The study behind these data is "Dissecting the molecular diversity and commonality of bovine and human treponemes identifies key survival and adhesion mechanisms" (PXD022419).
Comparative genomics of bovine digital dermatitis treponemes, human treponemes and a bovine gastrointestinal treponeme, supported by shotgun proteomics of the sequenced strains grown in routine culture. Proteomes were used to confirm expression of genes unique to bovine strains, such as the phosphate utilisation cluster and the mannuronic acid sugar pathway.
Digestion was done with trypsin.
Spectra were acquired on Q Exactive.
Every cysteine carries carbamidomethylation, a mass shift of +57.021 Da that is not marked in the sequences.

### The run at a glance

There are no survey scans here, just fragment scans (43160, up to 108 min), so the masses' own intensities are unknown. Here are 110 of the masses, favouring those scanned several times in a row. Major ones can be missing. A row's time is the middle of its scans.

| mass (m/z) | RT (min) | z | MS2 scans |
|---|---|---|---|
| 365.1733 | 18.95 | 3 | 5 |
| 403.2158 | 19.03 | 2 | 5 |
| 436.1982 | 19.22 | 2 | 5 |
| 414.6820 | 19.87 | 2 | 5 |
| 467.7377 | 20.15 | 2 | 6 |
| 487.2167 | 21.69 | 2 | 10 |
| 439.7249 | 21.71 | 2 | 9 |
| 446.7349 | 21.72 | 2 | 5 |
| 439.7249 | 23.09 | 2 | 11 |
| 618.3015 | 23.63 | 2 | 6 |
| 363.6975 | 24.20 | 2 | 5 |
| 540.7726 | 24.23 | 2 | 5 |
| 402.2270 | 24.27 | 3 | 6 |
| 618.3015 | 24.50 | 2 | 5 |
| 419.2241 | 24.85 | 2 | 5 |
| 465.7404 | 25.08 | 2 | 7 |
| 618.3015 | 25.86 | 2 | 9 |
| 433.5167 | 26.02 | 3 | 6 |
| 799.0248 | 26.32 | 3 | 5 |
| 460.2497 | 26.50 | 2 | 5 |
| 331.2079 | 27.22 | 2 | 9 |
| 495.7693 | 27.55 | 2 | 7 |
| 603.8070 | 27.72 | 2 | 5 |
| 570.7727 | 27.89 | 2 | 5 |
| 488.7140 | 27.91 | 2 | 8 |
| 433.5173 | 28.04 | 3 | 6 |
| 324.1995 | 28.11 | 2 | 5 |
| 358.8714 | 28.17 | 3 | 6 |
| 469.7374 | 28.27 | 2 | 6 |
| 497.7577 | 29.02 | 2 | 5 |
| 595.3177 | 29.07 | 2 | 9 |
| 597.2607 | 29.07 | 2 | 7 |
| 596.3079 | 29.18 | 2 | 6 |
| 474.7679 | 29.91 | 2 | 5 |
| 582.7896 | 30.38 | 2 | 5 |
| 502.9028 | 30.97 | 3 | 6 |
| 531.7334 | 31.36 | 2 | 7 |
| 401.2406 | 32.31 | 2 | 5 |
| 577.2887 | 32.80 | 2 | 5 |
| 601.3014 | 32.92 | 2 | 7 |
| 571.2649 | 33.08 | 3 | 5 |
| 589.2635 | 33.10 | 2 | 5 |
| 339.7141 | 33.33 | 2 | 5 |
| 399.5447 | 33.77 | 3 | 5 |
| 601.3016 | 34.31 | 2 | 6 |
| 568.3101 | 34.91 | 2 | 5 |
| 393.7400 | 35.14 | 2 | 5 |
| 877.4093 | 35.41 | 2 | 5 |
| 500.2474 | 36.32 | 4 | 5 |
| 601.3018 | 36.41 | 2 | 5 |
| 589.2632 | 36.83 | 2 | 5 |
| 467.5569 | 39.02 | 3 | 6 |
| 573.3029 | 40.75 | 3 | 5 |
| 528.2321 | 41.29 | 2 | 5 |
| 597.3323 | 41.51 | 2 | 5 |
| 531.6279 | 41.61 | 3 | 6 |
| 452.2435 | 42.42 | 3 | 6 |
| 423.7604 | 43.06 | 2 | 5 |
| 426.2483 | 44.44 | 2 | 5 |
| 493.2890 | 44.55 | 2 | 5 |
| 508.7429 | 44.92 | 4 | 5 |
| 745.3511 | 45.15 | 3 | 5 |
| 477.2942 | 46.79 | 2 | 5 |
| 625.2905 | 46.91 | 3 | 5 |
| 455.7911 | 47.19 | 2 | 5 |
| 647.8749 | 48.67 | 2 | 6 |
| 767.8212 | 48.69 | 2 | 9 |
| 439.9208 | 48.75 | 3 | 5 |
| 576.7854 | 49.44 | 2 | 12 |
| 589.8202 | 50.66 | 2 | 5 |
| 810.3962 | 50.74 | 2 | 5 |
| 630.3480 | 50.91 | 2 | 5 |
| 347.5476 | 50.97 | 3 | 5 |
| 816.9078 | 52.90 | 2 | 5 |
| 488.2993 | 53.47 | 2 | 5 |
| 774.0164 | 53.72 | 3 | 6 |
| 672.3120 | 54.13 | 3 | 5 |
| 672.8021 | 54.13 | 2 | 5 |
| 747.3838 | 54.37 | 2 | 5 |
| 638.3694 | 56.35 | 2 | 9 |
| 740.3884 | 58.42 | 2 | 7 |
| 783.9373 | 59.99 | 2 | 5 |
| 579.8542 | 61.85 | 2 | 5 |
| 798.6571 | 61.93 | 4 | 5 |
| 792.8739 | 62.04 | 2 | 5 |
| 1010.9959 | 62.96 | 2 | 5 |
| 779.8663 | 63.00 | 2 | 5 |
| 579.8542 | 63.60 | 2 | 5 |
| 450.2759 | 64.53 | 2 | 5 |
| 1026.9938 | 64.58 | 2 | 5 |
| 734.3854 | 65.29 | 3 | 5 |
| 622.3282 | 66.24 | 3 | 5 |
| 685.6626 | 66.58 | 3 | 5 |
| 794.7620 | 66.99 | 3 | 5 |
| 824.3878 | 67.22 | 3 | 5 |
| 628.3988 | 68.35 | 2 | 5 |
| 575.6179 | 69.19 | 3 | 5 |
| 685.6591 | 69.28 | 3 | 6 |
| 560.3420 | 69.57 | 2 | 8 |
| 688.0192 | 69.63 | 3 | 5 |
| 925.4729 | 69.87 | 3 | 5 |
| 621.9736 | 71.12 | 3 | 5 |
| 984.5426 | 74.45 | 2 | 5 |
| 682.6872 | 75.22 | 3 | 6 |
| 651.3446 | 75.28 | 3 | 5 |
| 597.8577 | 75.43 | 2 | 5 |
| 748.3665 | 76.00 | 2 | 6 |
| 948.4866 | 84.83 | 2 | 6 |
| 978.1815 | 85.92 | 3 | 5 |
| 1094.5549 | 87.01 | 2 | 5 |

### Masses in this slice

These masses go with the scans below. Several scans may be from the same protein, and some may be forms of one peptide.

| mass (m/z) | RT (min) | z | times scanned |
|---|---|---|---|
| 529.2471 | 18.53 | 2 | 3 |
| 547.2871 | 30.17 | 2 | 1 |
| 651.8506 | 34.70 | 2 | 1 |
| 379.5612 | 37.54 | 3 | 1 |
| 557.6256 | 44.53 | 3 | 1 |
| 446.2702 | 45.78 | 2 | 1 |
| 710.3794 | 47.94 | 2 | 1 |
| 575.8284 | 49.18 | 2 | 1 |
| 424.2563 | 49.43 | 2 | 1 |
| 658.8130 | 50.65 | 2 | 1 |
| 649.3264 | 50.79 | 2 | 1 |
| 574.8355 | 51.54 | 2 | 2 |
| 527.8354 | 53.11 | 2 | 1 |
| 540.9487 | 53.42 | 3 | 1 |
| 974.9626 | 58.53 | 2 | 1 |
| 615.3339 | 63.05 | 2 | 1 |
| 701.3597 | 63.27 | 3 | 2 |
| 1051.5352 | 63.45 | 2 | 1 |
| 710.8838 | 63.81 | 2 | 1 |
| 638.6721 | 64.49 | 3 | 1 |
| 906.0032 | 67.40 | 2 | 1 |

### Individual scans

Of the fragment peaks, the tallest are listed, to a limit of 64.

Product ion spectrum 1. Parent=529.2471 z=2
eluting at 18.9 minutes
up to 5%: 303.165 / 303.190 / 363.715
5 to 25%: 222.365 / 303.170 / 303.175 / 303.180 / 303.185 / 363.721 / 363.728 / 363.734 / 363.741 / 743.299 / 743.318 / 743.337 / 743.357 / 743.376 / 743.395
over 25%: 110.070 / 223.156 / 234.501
Best hit: unidentified

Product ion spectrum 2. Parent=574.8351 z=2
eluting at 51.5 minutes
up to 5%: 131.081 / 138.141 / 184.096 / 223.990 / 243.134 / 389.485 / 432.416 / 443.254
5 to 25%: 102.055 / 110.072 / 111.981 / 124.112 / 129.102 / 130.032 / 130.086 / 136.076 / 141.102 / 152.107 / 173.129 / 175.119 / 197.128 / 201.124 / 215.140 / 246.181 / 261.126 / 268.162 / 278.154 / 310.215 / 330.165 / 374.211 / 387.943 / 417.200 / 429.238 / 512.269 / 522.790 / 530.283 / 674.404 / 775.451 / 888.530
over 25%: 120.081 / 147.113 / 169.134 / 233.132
Best hit: M(+15.99)ILTVTDLVK
Certainty: 0.99
From: ABC transporter ATP-binding protein (TPE_0790, S6A364, Treponema pedis)
Marked peaks: 147.11 = y1 +K, 246.18 = y2 +V, 674.40 = y6, 775.45 = y7 +T, 888.53 = y8 +L, 261.13 = b2 +M(+15.99)I, 374.21 = b3 +L, 129.10 = y1-H2O, 130.09 = y1-NH3, 197.13 = b2-CH4SO, 233.13 = a2, 330.17 = internal-TDL, 417.20 = internal-TVTD

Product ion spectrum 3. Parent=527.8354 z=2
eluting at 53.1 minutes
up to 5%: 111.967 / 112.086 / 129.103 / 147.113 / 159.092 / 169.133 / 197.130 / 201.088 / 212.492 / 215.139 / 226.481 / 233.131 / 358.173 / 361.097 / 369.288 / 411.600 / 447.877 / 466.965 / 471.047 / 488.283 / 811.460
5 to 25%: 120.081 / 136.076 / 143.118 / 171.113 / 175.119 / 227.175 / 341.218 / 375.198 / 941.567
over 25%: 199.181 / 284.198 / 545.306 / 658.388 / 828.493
Best hit: LIGIIGIAER
Certainty: 0.99
From: Sigma factor regulatory protein (TPE_0741, S5ZKZ1, Treponema pedis)
Marked peaks: 175.12 = y1 +R, 375.20 = y3 +AE, 488.28 = y4 +I, 545.31 = y5 +G, 658.39 = y6 +I, 828.49 = y8 +GI, 941.57 = y9 +I, 227.18 = b2 +LI, 284.20 = b3 +G, 358.17 = y3-NH3, 811.46 = y8-NH3, 199.18 = a2, 143.12 = internal-IG-CO, 171.11 = internal-IG, 201.09 = internal-AE, 341.22 = internal-GIIG, 112.09 = immonium R-NH3

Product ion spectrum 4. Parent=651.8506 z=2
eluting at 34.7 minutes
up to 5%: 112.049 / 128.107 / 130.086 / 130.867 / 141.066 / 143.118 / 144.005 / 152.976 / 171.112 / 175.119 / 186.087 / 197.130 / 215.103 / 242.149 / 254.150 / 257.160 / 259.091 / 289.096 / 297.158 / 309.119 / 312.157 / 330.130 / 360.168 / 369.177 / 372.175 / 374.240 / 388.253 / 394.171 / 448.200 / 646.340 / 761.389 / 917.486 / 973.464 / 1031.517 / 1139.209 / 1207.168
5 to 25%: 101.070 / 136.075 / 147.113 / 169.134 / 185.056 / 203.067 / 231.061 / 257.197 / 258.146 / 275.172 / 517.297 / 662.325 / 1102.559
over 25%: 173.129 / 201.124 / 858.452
Best hit: TVANGTLEELQK
Certainty: 0.99
From: ABC transporter ATP-binding protein (TPE_0790, S6A364, Treponema pedis)
Marked peaks: 147.11 = y1 +K, 275.17 = y2 +Q, 388.25 = y3 +L, 517.30 = y4 +E, 646.34 = y5 +E, 917.49 = y8 +GTL, 1031.52 = y9 +N, 1102.56 = y10 +A, 201.12 = b2 +TV, 130.09 = y1-NH3, 257.16 = y2-H2O, 258.15 = y2-NH3, 254.15 = b3-H2O, 369.18 = b4-NH3, 173.13 = a2, 143.12 = internal-VA-CO, 171.11 = internal-VA, 186.09 = internal-AN, 242.15 = internal-LQ, 259.09 = internal-EE, 372.18 = internal-LEE, 101.07 = immonium Q

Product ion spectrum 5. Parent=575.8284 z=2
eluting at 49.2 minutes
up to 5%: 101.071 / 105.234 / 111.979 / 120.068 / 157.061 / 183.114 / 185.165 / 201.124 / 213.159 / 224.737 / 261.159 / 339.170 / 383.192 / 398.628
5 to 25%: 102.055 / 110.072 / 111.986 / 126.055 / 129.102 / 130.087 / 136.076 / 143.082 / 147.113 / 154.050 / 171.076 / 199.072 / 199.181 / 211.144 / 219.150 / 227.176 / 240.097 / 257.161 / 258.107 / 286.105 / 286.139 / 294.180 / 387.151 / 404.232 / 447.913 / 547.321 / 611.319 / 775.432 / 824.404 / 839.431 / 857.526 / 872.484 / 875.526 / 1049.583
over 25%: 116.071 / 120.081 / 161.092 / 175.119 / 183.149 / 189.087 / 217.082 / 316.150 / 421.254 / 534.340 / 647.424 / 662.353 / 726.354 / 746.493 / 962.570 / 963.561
Best hit: TSSEVLIFVR
Certainty: 0.99
From: Sigma factor regulatory protein (TPE_0741, S5ZKZ1, Treponema pedis)
Marked peaks: 175.12 = y1 +R, 421.25 = y3 +FV, 534.34 = y4 +I, 647.42 = y5 +L, 746.49 = y6 +V, 875.53 = y7 +E, 962.57 = y8 +S, 189.09 = b2 +TS, 257.16 = y2-NH3, 404.23 = y3-NH3, 857.53 = y7-H2O, 171.08 = b2-H2O, 258.11 = b3-H2O, 387.15 = b4-H2O, 161.09 = a2, 185.17 = internal-VL-CO, 199.07 = internal-SE-H2O, 199.18 = internal-LI-CO, 213.16 = internal-VL, 217.08 = internal-SE, 227.18 = internal-LI, 261.16 = internal-IF, 316.15 = internal-SEV, 102.06 = immonium E, 120.08 = immonium F

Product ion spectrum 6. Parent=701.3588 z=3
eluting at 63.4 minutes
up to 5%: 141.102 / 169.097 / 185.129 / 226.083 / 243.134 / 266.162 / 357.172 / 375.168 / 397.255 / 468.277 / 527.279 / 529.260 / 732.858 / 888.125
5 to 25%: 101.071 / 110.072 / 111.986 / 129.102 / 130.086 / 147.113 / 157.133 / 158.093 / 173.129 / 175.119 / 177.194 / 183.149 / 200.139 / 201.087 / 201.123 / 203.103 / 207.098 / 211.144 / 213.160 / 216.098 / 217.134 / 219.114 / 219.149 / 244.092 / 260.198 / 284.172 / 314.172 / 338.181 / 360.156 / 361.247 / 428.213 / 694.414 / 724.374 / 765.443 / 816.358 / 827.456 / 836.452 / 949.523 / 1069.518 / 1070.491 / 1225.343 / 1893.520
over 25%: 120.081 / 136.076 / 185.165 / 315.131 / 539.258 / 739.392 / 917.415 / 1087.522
Best hit: LVNEAIEFVGLTNYSNYR
Certainty: 0.90
From: ABC transporter ATP-binding protein (TPE_0790, S6A364, Treponema pedis)
Marked peaks: 175.12 = y1 +R, 338.18 = y2 +Y, 539.26 = y4 +SN, 816.36 = y6 +NY, 917.42 = y7 +T, 1087.52 = y9 +GL, 213.16 = b2 +LV, 527.28 = b5 +NEA, 158.09 = y1-NH3, 1069.52 = y9-H2O, 1070.49 = y9-NH3, 185.17 = a2, 157.13 = internal-AI-CO, 185.13 = internal-AI, 216.10 = internal-TN, 226.08 = internal-NE-H2O, 243.13 = internal-IE, 244.09 = internal-NE, 314.17 = internal-EAI, 315.13 = internal-NEA, 428.21 = internal-NEAI, 120.08 = immonium F, 136.08 = immonium Y
Likely interfering peptide: AEAKEPLPILFQAGYLTIK, 3+, precursor 701.40. Ions: 147.11 = y1, 201.09 = b2, 260.20 = y2, 361.25 = y3, 529.26 = b5, 694.41 = y6, 836.45 = b8

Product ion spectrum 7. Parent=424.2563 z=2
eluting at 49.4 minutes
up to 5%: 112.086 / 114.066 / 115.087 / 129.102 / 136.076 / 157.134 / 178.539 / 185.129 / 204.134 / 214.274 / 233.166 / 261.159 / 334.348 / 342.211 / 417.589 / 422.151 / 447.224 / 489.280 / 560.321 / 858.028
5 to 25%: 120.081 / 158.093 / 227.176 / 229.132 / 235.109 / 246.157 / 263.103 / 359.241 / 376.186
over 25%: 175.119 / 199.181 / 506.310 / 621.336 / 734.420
Best hit: LLDFIAR
Certainty: 0.98
From: Sigma factor regulatory protein (TPE_0741, S5ZKZ1, Treponema pedis)
Marked peaks: 175.12 = y1 +R, 246.16 = y2 +A, 359.24 = y3 +I, 506.31 = y4 +F, 621.34 = y5 +D, 734.42 = y6 +L, 227.18 = b2 +LL, 158.09 = y1-NH3, 229.13 = y2-NH3, 342.21 = y3-NH3, 199.18 = a2, 157.13 = internal-IA-CO, 185.13 = internal-IA, 233.17 = internal-FI-CO, 235.11 = internal-DF-CO, 261.16 = internal-FI, 263.10 = internal-DF, 376.19 = internal-LDF, 447.22 = internal-DFIA, 112.09 = immonium R-NH3, 120.08 = immonium F

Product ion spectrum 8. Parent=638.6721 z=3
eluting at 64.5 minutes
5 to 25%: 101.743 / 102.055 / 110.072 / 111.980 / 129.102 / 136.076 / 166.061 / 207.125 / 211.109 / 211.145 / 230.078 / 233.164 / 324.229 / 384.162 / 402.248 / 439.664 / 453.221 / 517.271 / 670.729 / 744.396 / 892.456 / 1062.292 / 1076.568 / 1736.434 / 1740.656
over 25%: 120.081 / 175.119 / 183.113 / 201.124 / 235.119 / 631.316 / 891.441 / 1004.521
Best hit: no confident match

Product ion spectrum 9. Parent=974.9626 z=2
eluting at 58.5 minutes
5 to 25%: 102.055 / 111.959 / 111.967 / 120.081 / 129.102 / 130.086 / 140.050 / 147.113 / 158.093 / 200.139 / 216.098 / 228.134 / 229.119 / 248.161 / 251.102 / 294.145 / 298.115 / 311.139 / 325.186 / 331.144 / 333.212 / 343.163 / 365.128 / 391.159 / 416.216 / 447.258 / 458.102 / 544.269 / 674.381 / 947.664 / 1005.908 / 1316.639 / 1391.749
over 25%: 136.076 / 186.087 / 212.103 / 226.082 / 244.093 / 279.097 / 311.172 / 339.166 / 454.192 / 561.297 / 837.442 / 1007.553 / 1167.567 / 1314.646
Best hit: ENIDYFCGLYINNSVK
Certainty: 0.99
From: ABC transporter ATP-binding protein (TPE_0790, S6A364, Treponema pedis)
Marked peaks: 147.11 = y1 +K, 333.21 = y3 +SV, 447.26 = y4 +N, 561.30 = y5 +N, 674.38 = y6 +I, 837.44 = y7 +Y, 1007.55 = y9 +GL, 1167.57 = y10 +C, 1314.65 = y11 +F, 244.09 = b2 +EN, 129.10 = y1-H2O, 130.09 = y1-NH3, 544.27 = y5-NH3, 226.08 = b2-H2O, 339.17 = b3-H2O, 454.19 = b4-H2O, 102.06 = a1, 216.10 = a2, 200.14 = internal-NI-CO, 228.13 = internal-NI, 229.12 = internal-ID, 251.10 = internal-DY-CO, 279.10 = internal-DY, 311.14 = internal-YF, 331.14 = internal-CGL, 343.16 = internal-NID, 365.13 = internal-FCG, 120.08 = immonium F, 136.08 = immonium Y

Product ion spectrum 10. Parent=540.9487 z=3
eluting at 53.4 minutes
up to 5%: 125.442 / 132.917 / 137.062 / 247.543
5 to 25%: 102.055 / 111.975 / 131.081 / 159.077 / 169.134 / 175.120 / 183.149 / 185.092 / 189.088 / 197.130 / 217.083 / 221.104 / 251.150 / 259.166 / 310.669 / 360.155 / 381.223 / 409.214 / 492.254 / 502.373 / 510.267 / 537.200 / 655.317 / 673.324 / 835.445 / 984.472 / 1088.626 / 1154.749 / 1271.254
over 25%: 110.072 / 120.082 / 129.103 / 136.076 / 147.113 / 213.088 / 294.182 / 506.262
Best hit: SALHTYLSEIPDFK
Certainty: 0.99
From: Sigma factor regulatory protein (TPE_0741, S5ZKZ1, Treponema pedis)
Marked peaks: 147.11 = y1 +K, 294.18 = y2 +F, 506.26 = y4 +PD, 159.08 = b2 +SA, 409.21 = b4 +LH, 510.27 = b5 +T, 673.32 = b6 +Y, 129.10 = y1-H2O, 492.25 = b5-H2O, 655.32 = b6-H2O, 984.47 = b9-H2O, 131.08 = a2, 381.22 = a4, 185.09 = internal-PD-CO, 189.09 = internal-SE-CO, 213.09 = internal-PD, 217.08 = internal-SE, 251.15 = internal-LH, 360.16 = internal-PDF, 102.06 = immonium E, 110.07 = immonium H, 120.08 = immonium F, 136.08 = immonium Y

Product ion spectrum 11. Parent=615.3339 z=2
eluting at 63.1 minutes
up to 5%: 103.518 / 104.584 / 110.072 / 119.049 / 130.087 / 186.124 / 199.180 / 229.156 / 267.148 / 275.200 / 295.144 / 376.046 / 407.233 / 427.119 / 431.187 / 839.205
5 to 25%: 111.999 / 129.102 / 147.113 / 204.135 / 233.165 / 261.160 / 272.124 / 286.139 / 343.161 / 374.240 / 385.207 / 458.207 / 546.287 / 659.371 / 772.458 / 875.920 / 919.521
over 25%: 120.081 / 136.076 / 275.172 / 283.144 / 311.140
Best hit: YFFLIGDVAGK
Certainty: 0.99
From: Sigma factor regulatory protein (TPE_0741, S5ZKZ1, Treponema pedis)
Marked peaks: 147.11 = y1 +K, 204.14 = y2 +G, 275.17 = y3 +A, 374.24 = y4 +V, 546.29 = y6 +GD, 659.37 = y7 +I, 772.46 = y8 +L, 919.52 = y9 +F, 311.14 = b2 +YF, 458.21 = b3 +F, 129.10 = y1-H2O, 130.09 = y1-NH3, 186.12 = y2-H2O, 283.14 = a2, 233.17 = internal-FL-CO, 261.16 = internal-FL, 267.15 = internal-FF-CO, 272.12 = internal-GDV, 286.14 = internal-IGD, 295.14 = internal-FF, 343.16 = internal-GDVA, 385.21 = internal-IGDV, 120.08 = immonium F, 136.08 = immonium Y

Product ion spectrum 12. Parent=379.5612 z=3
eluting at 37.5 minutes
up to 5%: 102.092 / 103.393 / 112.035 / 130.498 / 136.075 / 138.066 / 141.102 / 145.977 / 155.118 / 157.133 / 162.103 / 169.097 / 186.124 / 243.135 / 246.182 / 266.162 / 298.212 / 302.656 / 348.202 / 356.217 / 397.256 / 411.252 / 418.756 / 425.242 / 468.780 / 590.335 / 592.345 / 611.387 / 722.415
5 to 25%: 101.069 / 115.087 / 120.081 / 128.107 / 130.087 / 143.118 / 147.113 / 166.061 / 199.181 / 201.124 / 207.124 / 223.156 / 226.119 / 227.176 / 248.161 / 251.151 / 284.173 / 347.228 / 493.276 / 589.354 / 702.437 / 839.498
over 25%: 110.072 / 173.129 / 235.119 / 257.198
Best hit: TVPHILEVTK
Certainty: 0.99
From: ABC transporter ATP-binding protein (TPE_0790, S6A364, Treponema pedis)
Marked peaks: 147.11 = y1 +K, 248.16 = y2 +T, 347.23 = y3 +V, 589.35 = y5 +LE, 702.44 = y6 +I, 839.50 = y7 +H, 468.78 = y8 2+ +P, 201.12 = b2 +TV, 130.09 = y1-NH3, 411.25 = y7-H2O 2+, 173.13 = a2, 199.18 = internal-IL-CO, 207.12 = internal-PH-CO, 223.16 = internal-HI-CO, 227.18 = internal-IL, 235.12 = internal-PH, 243.14 = internal-LE, 251.15 = internal-HI, 348.20 = internal-PHI, 356.22 = internal-ILE, 493.28 = internal-HILE, 110.07 = immonium H

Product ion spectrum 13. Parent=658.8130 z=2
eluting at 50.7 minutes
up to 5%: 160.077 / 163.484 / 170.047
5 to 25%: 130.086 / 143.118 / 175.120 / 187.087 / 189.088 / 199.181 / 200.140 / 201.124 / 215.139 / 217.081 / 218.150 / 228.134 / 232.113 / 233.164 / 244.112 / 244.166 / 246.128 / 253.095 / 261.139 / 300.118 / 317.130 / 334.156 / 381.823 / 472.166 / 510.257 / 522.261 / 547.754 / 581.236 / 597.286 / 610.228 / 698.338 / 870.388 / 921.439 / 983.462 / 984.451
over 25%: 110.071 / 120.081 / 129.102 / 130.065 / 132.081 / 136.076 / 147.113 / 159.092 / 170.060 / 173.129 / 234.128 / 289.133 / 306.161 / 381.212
Best hit: WFLGDTSEYAK
Certainty: 0.99
From: Sigma factor regulatory protein (TPE_0741, S5ZKZ1, Treponema pedis)
Marked peaks: 147.11 = y1 +K, 218.15 = y2 +A, 381.21 = y3 +Y, 510.26 = y4 +E, 597.29 = y5 +S, 698.34 = y6 +T, 870.39 = y8 +GD, 983.46 = y9 +L, 334.16 = b2 +WF, 129.10 = y1-H2O, 130.09 = y1-NH3, 200.14 = y2-H2O, 201.12 = y2-NH3, 306.16 = a2, 189.09 = internal-TS, 217.08 = internal-DT, 120.08 = immonium F, 136.08 = immonium Y, 159.09 = immonium W

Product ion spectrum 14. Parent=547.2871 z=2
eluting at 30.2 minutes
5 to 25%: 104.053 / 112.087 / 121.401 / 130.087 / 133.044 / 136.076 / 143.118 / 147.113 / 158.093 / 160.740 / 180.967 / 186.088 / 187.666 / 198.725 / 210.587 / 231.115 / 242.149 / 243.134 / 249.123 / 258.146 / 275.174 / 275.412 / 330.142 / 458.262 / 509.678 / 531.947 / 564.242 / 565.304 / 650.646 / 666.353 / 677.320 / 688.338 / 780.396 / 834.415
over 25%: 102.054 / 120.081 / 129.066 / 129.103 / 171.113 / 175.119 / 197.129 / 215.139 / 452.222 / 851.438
Best hit: EIANTIYNR
Certainty: 0.99
From: Sigma factor regulatory protein (TPE_0741, S5ZKZ1, Treponema pedis)
Marked peaks: 175.12 = y1 +R, 452.22 = y3 +YN, 565.30 = y4 +I, 666.35 = y5 +T, 780.40 = y6 +N, 851.44 = y7 +A, 243.13 = b2 +EI, 158.09 = y1-NH3, 834.42 = y7-NH3, 102.05 = a1, 215.14 = a2, 186.09 = internal-AN, 112.09 = immonium R-NH3, 136.08 = immonium Y

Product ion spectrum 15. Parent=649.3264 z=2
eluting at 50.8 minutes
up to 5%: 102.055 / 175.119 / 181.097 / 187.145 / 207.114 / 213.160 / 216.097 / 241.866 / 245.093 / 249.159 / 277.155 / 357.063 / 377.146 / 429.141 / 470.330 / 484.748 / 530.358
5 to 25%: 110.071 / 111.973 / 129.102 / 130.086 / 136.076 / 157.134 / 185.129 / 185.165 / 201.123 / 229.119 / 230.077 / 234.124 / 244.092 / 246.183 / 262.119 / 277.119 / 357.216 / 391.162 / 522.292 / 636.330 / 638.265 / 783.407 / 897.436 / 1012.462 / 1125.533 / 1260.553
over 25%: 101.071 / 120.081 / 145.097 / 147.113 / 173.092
Best hit: TALDNFNFEVK
Certainty: 0.99
From: ABC transporter ATP-binding protein (TPE_0790, S6A364, Treponema pedis)
Marked peaks: 147.11 = y1 +K, 246.18 = y2 +V, 522.29 = y4 +FE, 636.33 = y5 +N, 783.41 = y6 +F, 897.44 = y7 +N, 1012.46 = y8 +D, 173.09 = b2 +TA, 129.10 = y1-H2O, 130.09 = y1-NH3, 357.22 = y3-H2O, 145.10 = a2, 157.13 = internal-AL-CO, 185.13 = internal-AL, 201.12 = internal-LD-CO, 229.12 = internal-LD, 230.08 = internal-DN, 234.12 = internal-NF-CO, 262.12 = internal-NF, 277.12 = internal-FE, 377.15 = internal-DNF, 391.16 = internal-NFE, 102.06 = immonium E, 120.08 = immonium F

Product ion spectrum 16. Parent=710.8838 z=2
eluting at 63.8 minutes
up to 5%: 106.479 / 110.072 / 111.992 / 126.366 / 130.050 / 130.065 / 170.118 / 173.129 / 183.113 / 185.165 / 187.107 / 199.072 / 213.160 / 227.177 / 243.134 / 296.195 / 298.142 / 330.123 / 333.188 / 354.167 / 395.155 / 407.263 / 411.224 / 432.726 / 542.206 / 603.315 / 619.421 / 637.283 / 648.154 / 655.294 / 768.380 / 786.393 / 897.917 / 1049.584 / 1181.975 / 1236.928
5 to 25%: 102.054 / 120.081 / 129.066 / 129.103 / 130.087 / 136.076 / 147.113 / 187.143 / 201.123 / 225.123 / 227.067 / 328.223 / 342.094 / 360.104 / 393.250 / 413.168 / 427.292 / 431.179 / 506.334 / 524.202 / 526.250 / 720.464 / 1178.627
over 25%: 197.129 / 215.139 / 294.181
Best hit: EIEDDVTILVFK
Certainty: 0.99
From: Sigma factor regulatory protein (TPE_0741, S5ZKZ1, Treponema pedis)
Marked peaks: 147.11 = y1 +K, 294.18 = y2 +F, 393.25 = y3 +V, 506.33 = y4 +L, 619.42 = y5 +I, 720.46 = y6 +T, 1049.58 = y9 +DDV, 1178.63 = y10 +E, 243.13 = b2 +EI, 129.10 = y1-H2O, 130.09 = y1-NH3, 225.12 = b2-H2O, 354.17 = b3-H2O, 102.05 = a1, 215.14 = a2, 173.13 = internal-VT-CO, 183.11 = internal-VT-H2O, 185.17 = internal-LV-CO, 201.12 = internal-VT, 213.16 = internal-LV, 227.18 = internal-IL, 328.22 = internal-TIL, 342.09 = internal-EDD-H2O, 360.10 = internal-EDD, 427.29 = internal-VTIL, 431.18 = internal-DDVT, 120.08 = immonium F

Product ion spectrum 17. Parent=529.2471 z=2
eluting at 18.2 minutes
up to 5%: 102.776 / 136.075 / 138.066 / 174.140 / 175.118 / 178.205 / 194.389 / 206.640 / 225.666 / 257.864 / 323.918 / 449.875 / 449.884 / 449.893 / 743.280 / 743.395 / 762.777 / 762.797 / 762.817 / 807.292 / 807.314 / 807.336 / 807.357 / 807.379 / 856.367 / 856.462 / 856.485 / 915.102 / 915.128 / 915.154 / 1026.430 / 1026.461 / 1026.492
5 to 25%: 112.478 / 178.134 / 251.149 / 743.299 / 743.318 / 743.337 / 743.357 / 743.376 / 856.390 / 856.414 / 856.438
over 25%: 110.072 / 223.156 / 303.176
Best hit: no reliable match

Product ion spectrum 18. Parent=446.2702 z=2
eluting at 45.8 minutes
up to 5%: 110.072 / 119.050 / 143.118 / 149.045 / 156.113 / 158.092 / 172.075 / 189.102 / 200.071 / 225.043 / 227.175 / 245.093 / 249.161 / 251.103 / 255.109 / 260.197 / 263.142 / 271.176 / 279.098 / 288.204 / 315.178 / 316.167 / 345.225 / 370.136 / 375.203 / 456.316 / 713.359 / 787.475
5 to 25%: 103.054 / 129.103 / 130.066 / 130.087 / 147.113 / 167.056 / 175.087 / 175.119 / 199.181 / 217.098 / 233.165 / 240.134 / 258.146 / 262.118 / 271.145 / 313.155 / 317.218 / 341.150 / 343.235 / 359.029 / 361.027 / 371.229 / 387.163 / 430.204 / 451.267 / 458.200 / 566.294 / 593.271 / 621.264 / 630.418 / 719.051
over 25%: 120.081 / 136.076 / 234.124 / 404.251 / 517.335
Best hit: NFILSGIK
Certainty: 0.99
From: ABC transporter ATP-binding protein (TPE_0790, S6A364, Treponema pedis)
Marked peaks: 147.11 = y1 +K, 260.20 = y2 +I, 317.22 = y3 +G, 404.25 = y4 +S, 517.34 = y5 +L, 630.42 = y6 +I, 262.12 = b2 +NF, 375.20 = b3 +I, 129.10 = y1-H2O, 130.09 = y1-NH3, 245.09 = b2-NH3, 234.12 = a2, 199.18 = internal-IL-CO, 227.18 = internal-IL, 240.13 = internal-LSG-H2O, 258.15 = internal-LSG, 371.23 = internal-ILSG, 120.08 = immonium F
Likely interfering peptide: DRDAYFDYLR, 3+, precursor 445.21. Ions: 175.12 = y1, 288.20 = y2, 387.16 = b3, 451.27 = y3, 458.20 = b4, 566.29 = y4, 621.26 = b5, 713.36 = y5

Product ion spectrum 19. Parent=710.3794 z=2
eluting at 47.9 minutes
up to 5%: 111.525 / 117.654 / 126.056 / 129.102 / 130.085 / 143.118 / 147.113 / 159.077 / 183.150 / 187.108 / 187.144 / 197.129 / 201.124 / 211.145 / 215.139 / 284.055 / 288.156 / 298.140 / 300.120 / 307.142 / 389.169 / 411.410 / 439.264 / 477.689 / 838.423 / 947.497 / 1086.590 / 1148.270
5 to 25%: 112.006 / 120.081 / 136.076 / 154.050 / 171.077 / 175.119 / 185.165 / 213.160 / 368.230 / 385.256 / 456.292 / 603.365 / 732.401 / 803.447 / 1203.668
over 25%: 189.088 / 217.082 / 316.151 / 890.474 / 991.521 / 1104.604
Best hit: SEVLTSAEFAPIR
Certainty: 0.99
From: Sigma factor regulatory protein (TPE_0741, S5ZKZ1, Treponema pedis)
Marked peaks: 175.12 = y1 +R, 385.26 = y3 +PI, 456.29 = y4 +A, 603.37 = y5 +F, 732.40 = y6 +E, 803.45 = y7 +A, 890.47 = y8 +S, 991.52 = y9 +T, 1104.60 = y10 +L, 1203.67 = y11 +V, 217.08 = b2 +SE, 316.15 = b3 +V, 368.23 = y3-NH3, 439.26 = y4-NH3, 1086.59 = y10-H2O, 298.14 = b3-H2O, 189.09 = a2, 288.16 = a3, 159.08 = internal-SA, 183.15 = internal-PI-CO, 185.17 = internal-VL-CO, 187.14 = internal-LT-CO, 197.13 = internal-LT-H2O, 211.15 = internal-PI, 213.16 = internal-VL, 215.14 = internal-LT, 389.17 = internal-TSAE, 120.08 = immonium F

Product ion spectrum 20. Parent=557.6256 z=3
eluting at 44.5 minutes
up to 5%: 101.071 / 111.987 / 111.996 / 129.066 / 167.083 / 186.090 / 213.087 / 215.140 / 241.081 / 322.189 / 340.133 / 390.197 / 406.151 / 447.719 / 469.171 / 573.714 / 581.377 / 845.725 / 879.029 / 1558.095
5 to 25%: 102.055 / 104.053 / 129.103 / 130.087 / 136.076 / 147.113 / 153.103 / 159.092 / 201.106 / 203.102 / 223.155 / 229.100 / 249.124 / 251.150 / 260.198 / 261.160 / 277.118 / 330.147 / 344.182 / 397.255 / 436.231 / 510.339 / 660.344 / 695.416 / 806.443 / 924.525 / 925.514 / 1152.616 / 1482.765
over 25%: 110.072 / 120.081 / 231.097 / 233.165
Best hit: IFEEPMTQNALHIK
Certainty: 0.99
From: ABC transporter ATP-binding protein (TPE_0790, S6A364, Treponema pedis)
Marked peaks: 147.11 = y1 +K, 260.20 = y2 +I, 397.26 = y3 +H, 510.34 = y4 +L, 581.38 = y5 +A, 695.42 = y6 +N, 924.53 = y8 +TQ, 1152.62 = y10 +PM, 261.16 = b2 +IF, 129.10 = y1-H2O, 130.09 = y1-NH3, 806.44 = y7-NH3, 233.17 = a2, 201.11 = internal-PM-CO, 223.16 = internal-LH-CO, 229.10 = internal-PM, 249.12 = internal-FE-CO, 251.15 = internal-LH, 277.12 = internal-FE, 322.19 = internal-ALH, 330.15 = internal-PMT, 436.23 = internal-NALH, 101.07 = immonium Q, 102.06 = immonium E, 104.05 = immonium M, 110.07 = immonium H, 120.08 = immonium F

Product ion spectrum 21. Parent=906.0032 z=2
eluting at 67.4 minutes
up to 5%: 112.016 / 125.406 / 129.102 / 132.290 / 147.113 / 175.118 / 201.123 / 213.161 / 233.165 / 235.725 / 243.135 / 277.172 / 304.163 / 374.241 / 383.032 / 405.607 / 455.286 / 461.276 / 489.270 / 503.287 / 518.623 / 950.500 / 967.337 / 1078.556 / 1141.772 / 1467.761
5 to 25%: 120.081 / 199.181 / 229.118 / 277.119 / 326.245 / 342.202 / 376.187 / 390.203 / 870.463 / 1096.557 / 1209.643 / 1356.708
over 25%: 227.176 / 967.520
Best hit: IIVEFIEPPLNLEER
Certainty: 0.99
From: ABC transporter ATP-binding protein (TPE_0790, S6A364, Treponema pedis)
Marked peaks: 175.12 = y1 +R, 304.16 = y2 +E, 870.46 = y7, 967.52 = y8 +P, 1096.56 = y9 +E, 1209.64 = y10 +I, 1356.71 = y11 +F, 227.18 = b2 +II, 326.25 = b3 +V, 455.29 = b4 +E, 950.50 = y8-NH3, 1078.56 = y9-H2O, 1467.76 = y12-H2O, 199.18 = a2, 201.12 = internal-VE-CO, 213.16 = internal-IV, 229.12 = internal-VE, 243.14 = internal-IE, 277.12 = internal-EF, 342.20 = internal-IVE, 376.19 = internal-VEF, 390.20 = internal-EFI, 489.27 = internal-IVEF, 120.08 = immonium F

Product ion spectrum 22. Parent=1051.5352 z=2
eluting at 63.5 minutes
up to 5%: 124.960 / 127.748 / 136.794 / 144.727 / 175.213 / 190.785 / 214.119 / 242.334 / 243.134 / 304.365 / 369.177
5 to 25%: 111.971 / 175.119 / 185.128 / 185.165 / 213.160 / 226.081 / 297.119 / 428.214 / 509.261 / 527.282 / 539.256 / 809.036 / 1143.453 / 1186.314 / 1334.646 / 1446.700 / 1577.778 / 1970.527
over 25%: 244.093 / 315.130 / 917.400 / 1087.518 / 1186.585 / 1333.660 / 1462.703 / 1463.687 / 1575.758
The same neutral mass as scan 6, in a different charge state and at about the same time. The peaks in common include scan 6's b2, b5, y1, y4, y7 and y9.
Best hit: LVNEAIEFVGLTNYSNYR
Certainty: 0.99
From: ABC transporter ATP-binding protein (TPE_0790, S6A364, Treponema pedis)
Marked peaks: 175.12 = y1 +R, 539.26 = y4 +SNY, 917.40 = y7 +TNY, 1087.52 = y9 +GL, 1186.59 = y10 +V, 1333.66 = y11 +F, 1462.70 = y12 +E, 1575.76 = y13 +I, 213.16 = b2 +LV, 527.28 = b5 +NEA, 185.17 = a2, 185.13 = internal-AI, 214.12 = internal-VN, 226.08 = internal-NE-H2O, 243.13 = internal-IE, 244.09 = internal-NE, 297.12 = internal-NEA-H2O, 315.13 = internal-NEA, 428.21 = internal-NEAI

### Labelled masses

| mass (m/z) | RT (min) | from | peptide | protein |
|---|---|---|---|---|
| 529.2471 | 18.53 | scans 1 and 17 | unknown | - |
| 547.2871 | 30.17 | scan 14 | EIANTIYNR | Sigma factor regulatory protein (S5ZKZ1) |
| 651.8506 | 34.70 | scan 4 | TVANGTLEELQK | ABC transporter ATP-binding protein (S6A364) |
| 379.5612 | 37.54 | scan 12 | TVPHILEVTK | ABC transporter ATP-binding protein (S6A364) |
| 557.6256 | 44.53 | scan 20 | IFEEPMTQNALHIK | ABC transporter ATP-binding protein (S6A364) |
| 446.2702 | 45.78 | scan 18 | NFILSGIK | ABC transporter ATP-binding protein (S6A364) |
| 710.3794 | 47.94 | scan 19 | SEVLTSAEFAPIR | Sigma factor regulatory protein (S5ZKZ1) |
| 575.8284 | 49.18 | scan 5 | TSSEVLIFVR | Sigma factor regulatory protein (S5ZKZ1) |
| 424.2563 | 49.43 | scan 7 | LLDFIAR | Sigma factor regulatory protein (S5ZKZ1) |
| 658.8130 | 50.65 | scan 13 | WFLGDTSEYAK | Sigma factor regulatory protein (S5ZKZ1) |
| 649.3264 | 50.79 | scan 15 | TALDNFNFEVK | ABC transporter ATP-binding protein (S6A364) |
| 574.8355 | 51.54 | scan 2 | M(+15.99)ILTVTDLVK | ABC transporter ATP-binding protein (S6A364) |
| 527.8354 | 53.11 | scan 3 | LIGIIGIAER | Sigma factor regulatory protein (S5ZKZ1) |
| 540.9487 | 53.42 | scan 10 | SALHTYLSEIPDFK | Sigma factor regulatory protein (S5ZKZ1) |
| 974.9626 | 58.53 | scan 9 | ENIDYFCGLYINNSVK | ABC transporter ATP-binding protein (S6A364) |
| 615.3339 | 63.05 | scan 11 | YFFLIGDVAGK | Sigma factor regulatory protein (S5ZKZ1) |
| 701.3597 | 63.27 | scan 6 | LVNEAIEFVGLTNYSNYR | ABC transporter ATP-binding protein (S6A364) |
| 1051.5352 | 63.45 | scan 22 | LVNEAIEFVGLTNYSNYR | ABC transporter ATP-binding protein (S6A364) |
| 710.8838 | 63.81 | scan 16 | EIEDDVTILVFK | Sigma factor regulatory protein (S5ZKZ1) |
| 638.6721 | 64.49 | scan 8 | unknown | - |
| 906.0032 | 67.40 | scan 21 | IIVEFIEPPLNLEER | ABC transporter ATP-binding protein (S6A364) |

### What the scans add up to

- Scans 2, 4, 6, 9, 12, 15, 18, 20, 21 and 22: 9 peptides of ABC transporter ATP-binding protein (TPE_0790, S6A364, Treponema pedis). These scans cover residues 1-10, 16-26, 61-74, 94-109, 113-130, 170-177, 211-222, 230-244 and 247-256 of its 311 residues.
- Scans 3, 5, 7, 10, 11, 13, 14, 16 and 19: 9 peptides of Sigma factor regulatory protein (TPE_0741, S5ZKZ1, Treponema pedis). These scans cover residues 291-301, 381-393, 403-412, 417-426, 519-529, 542-555 and 679-706 of its 708 residues.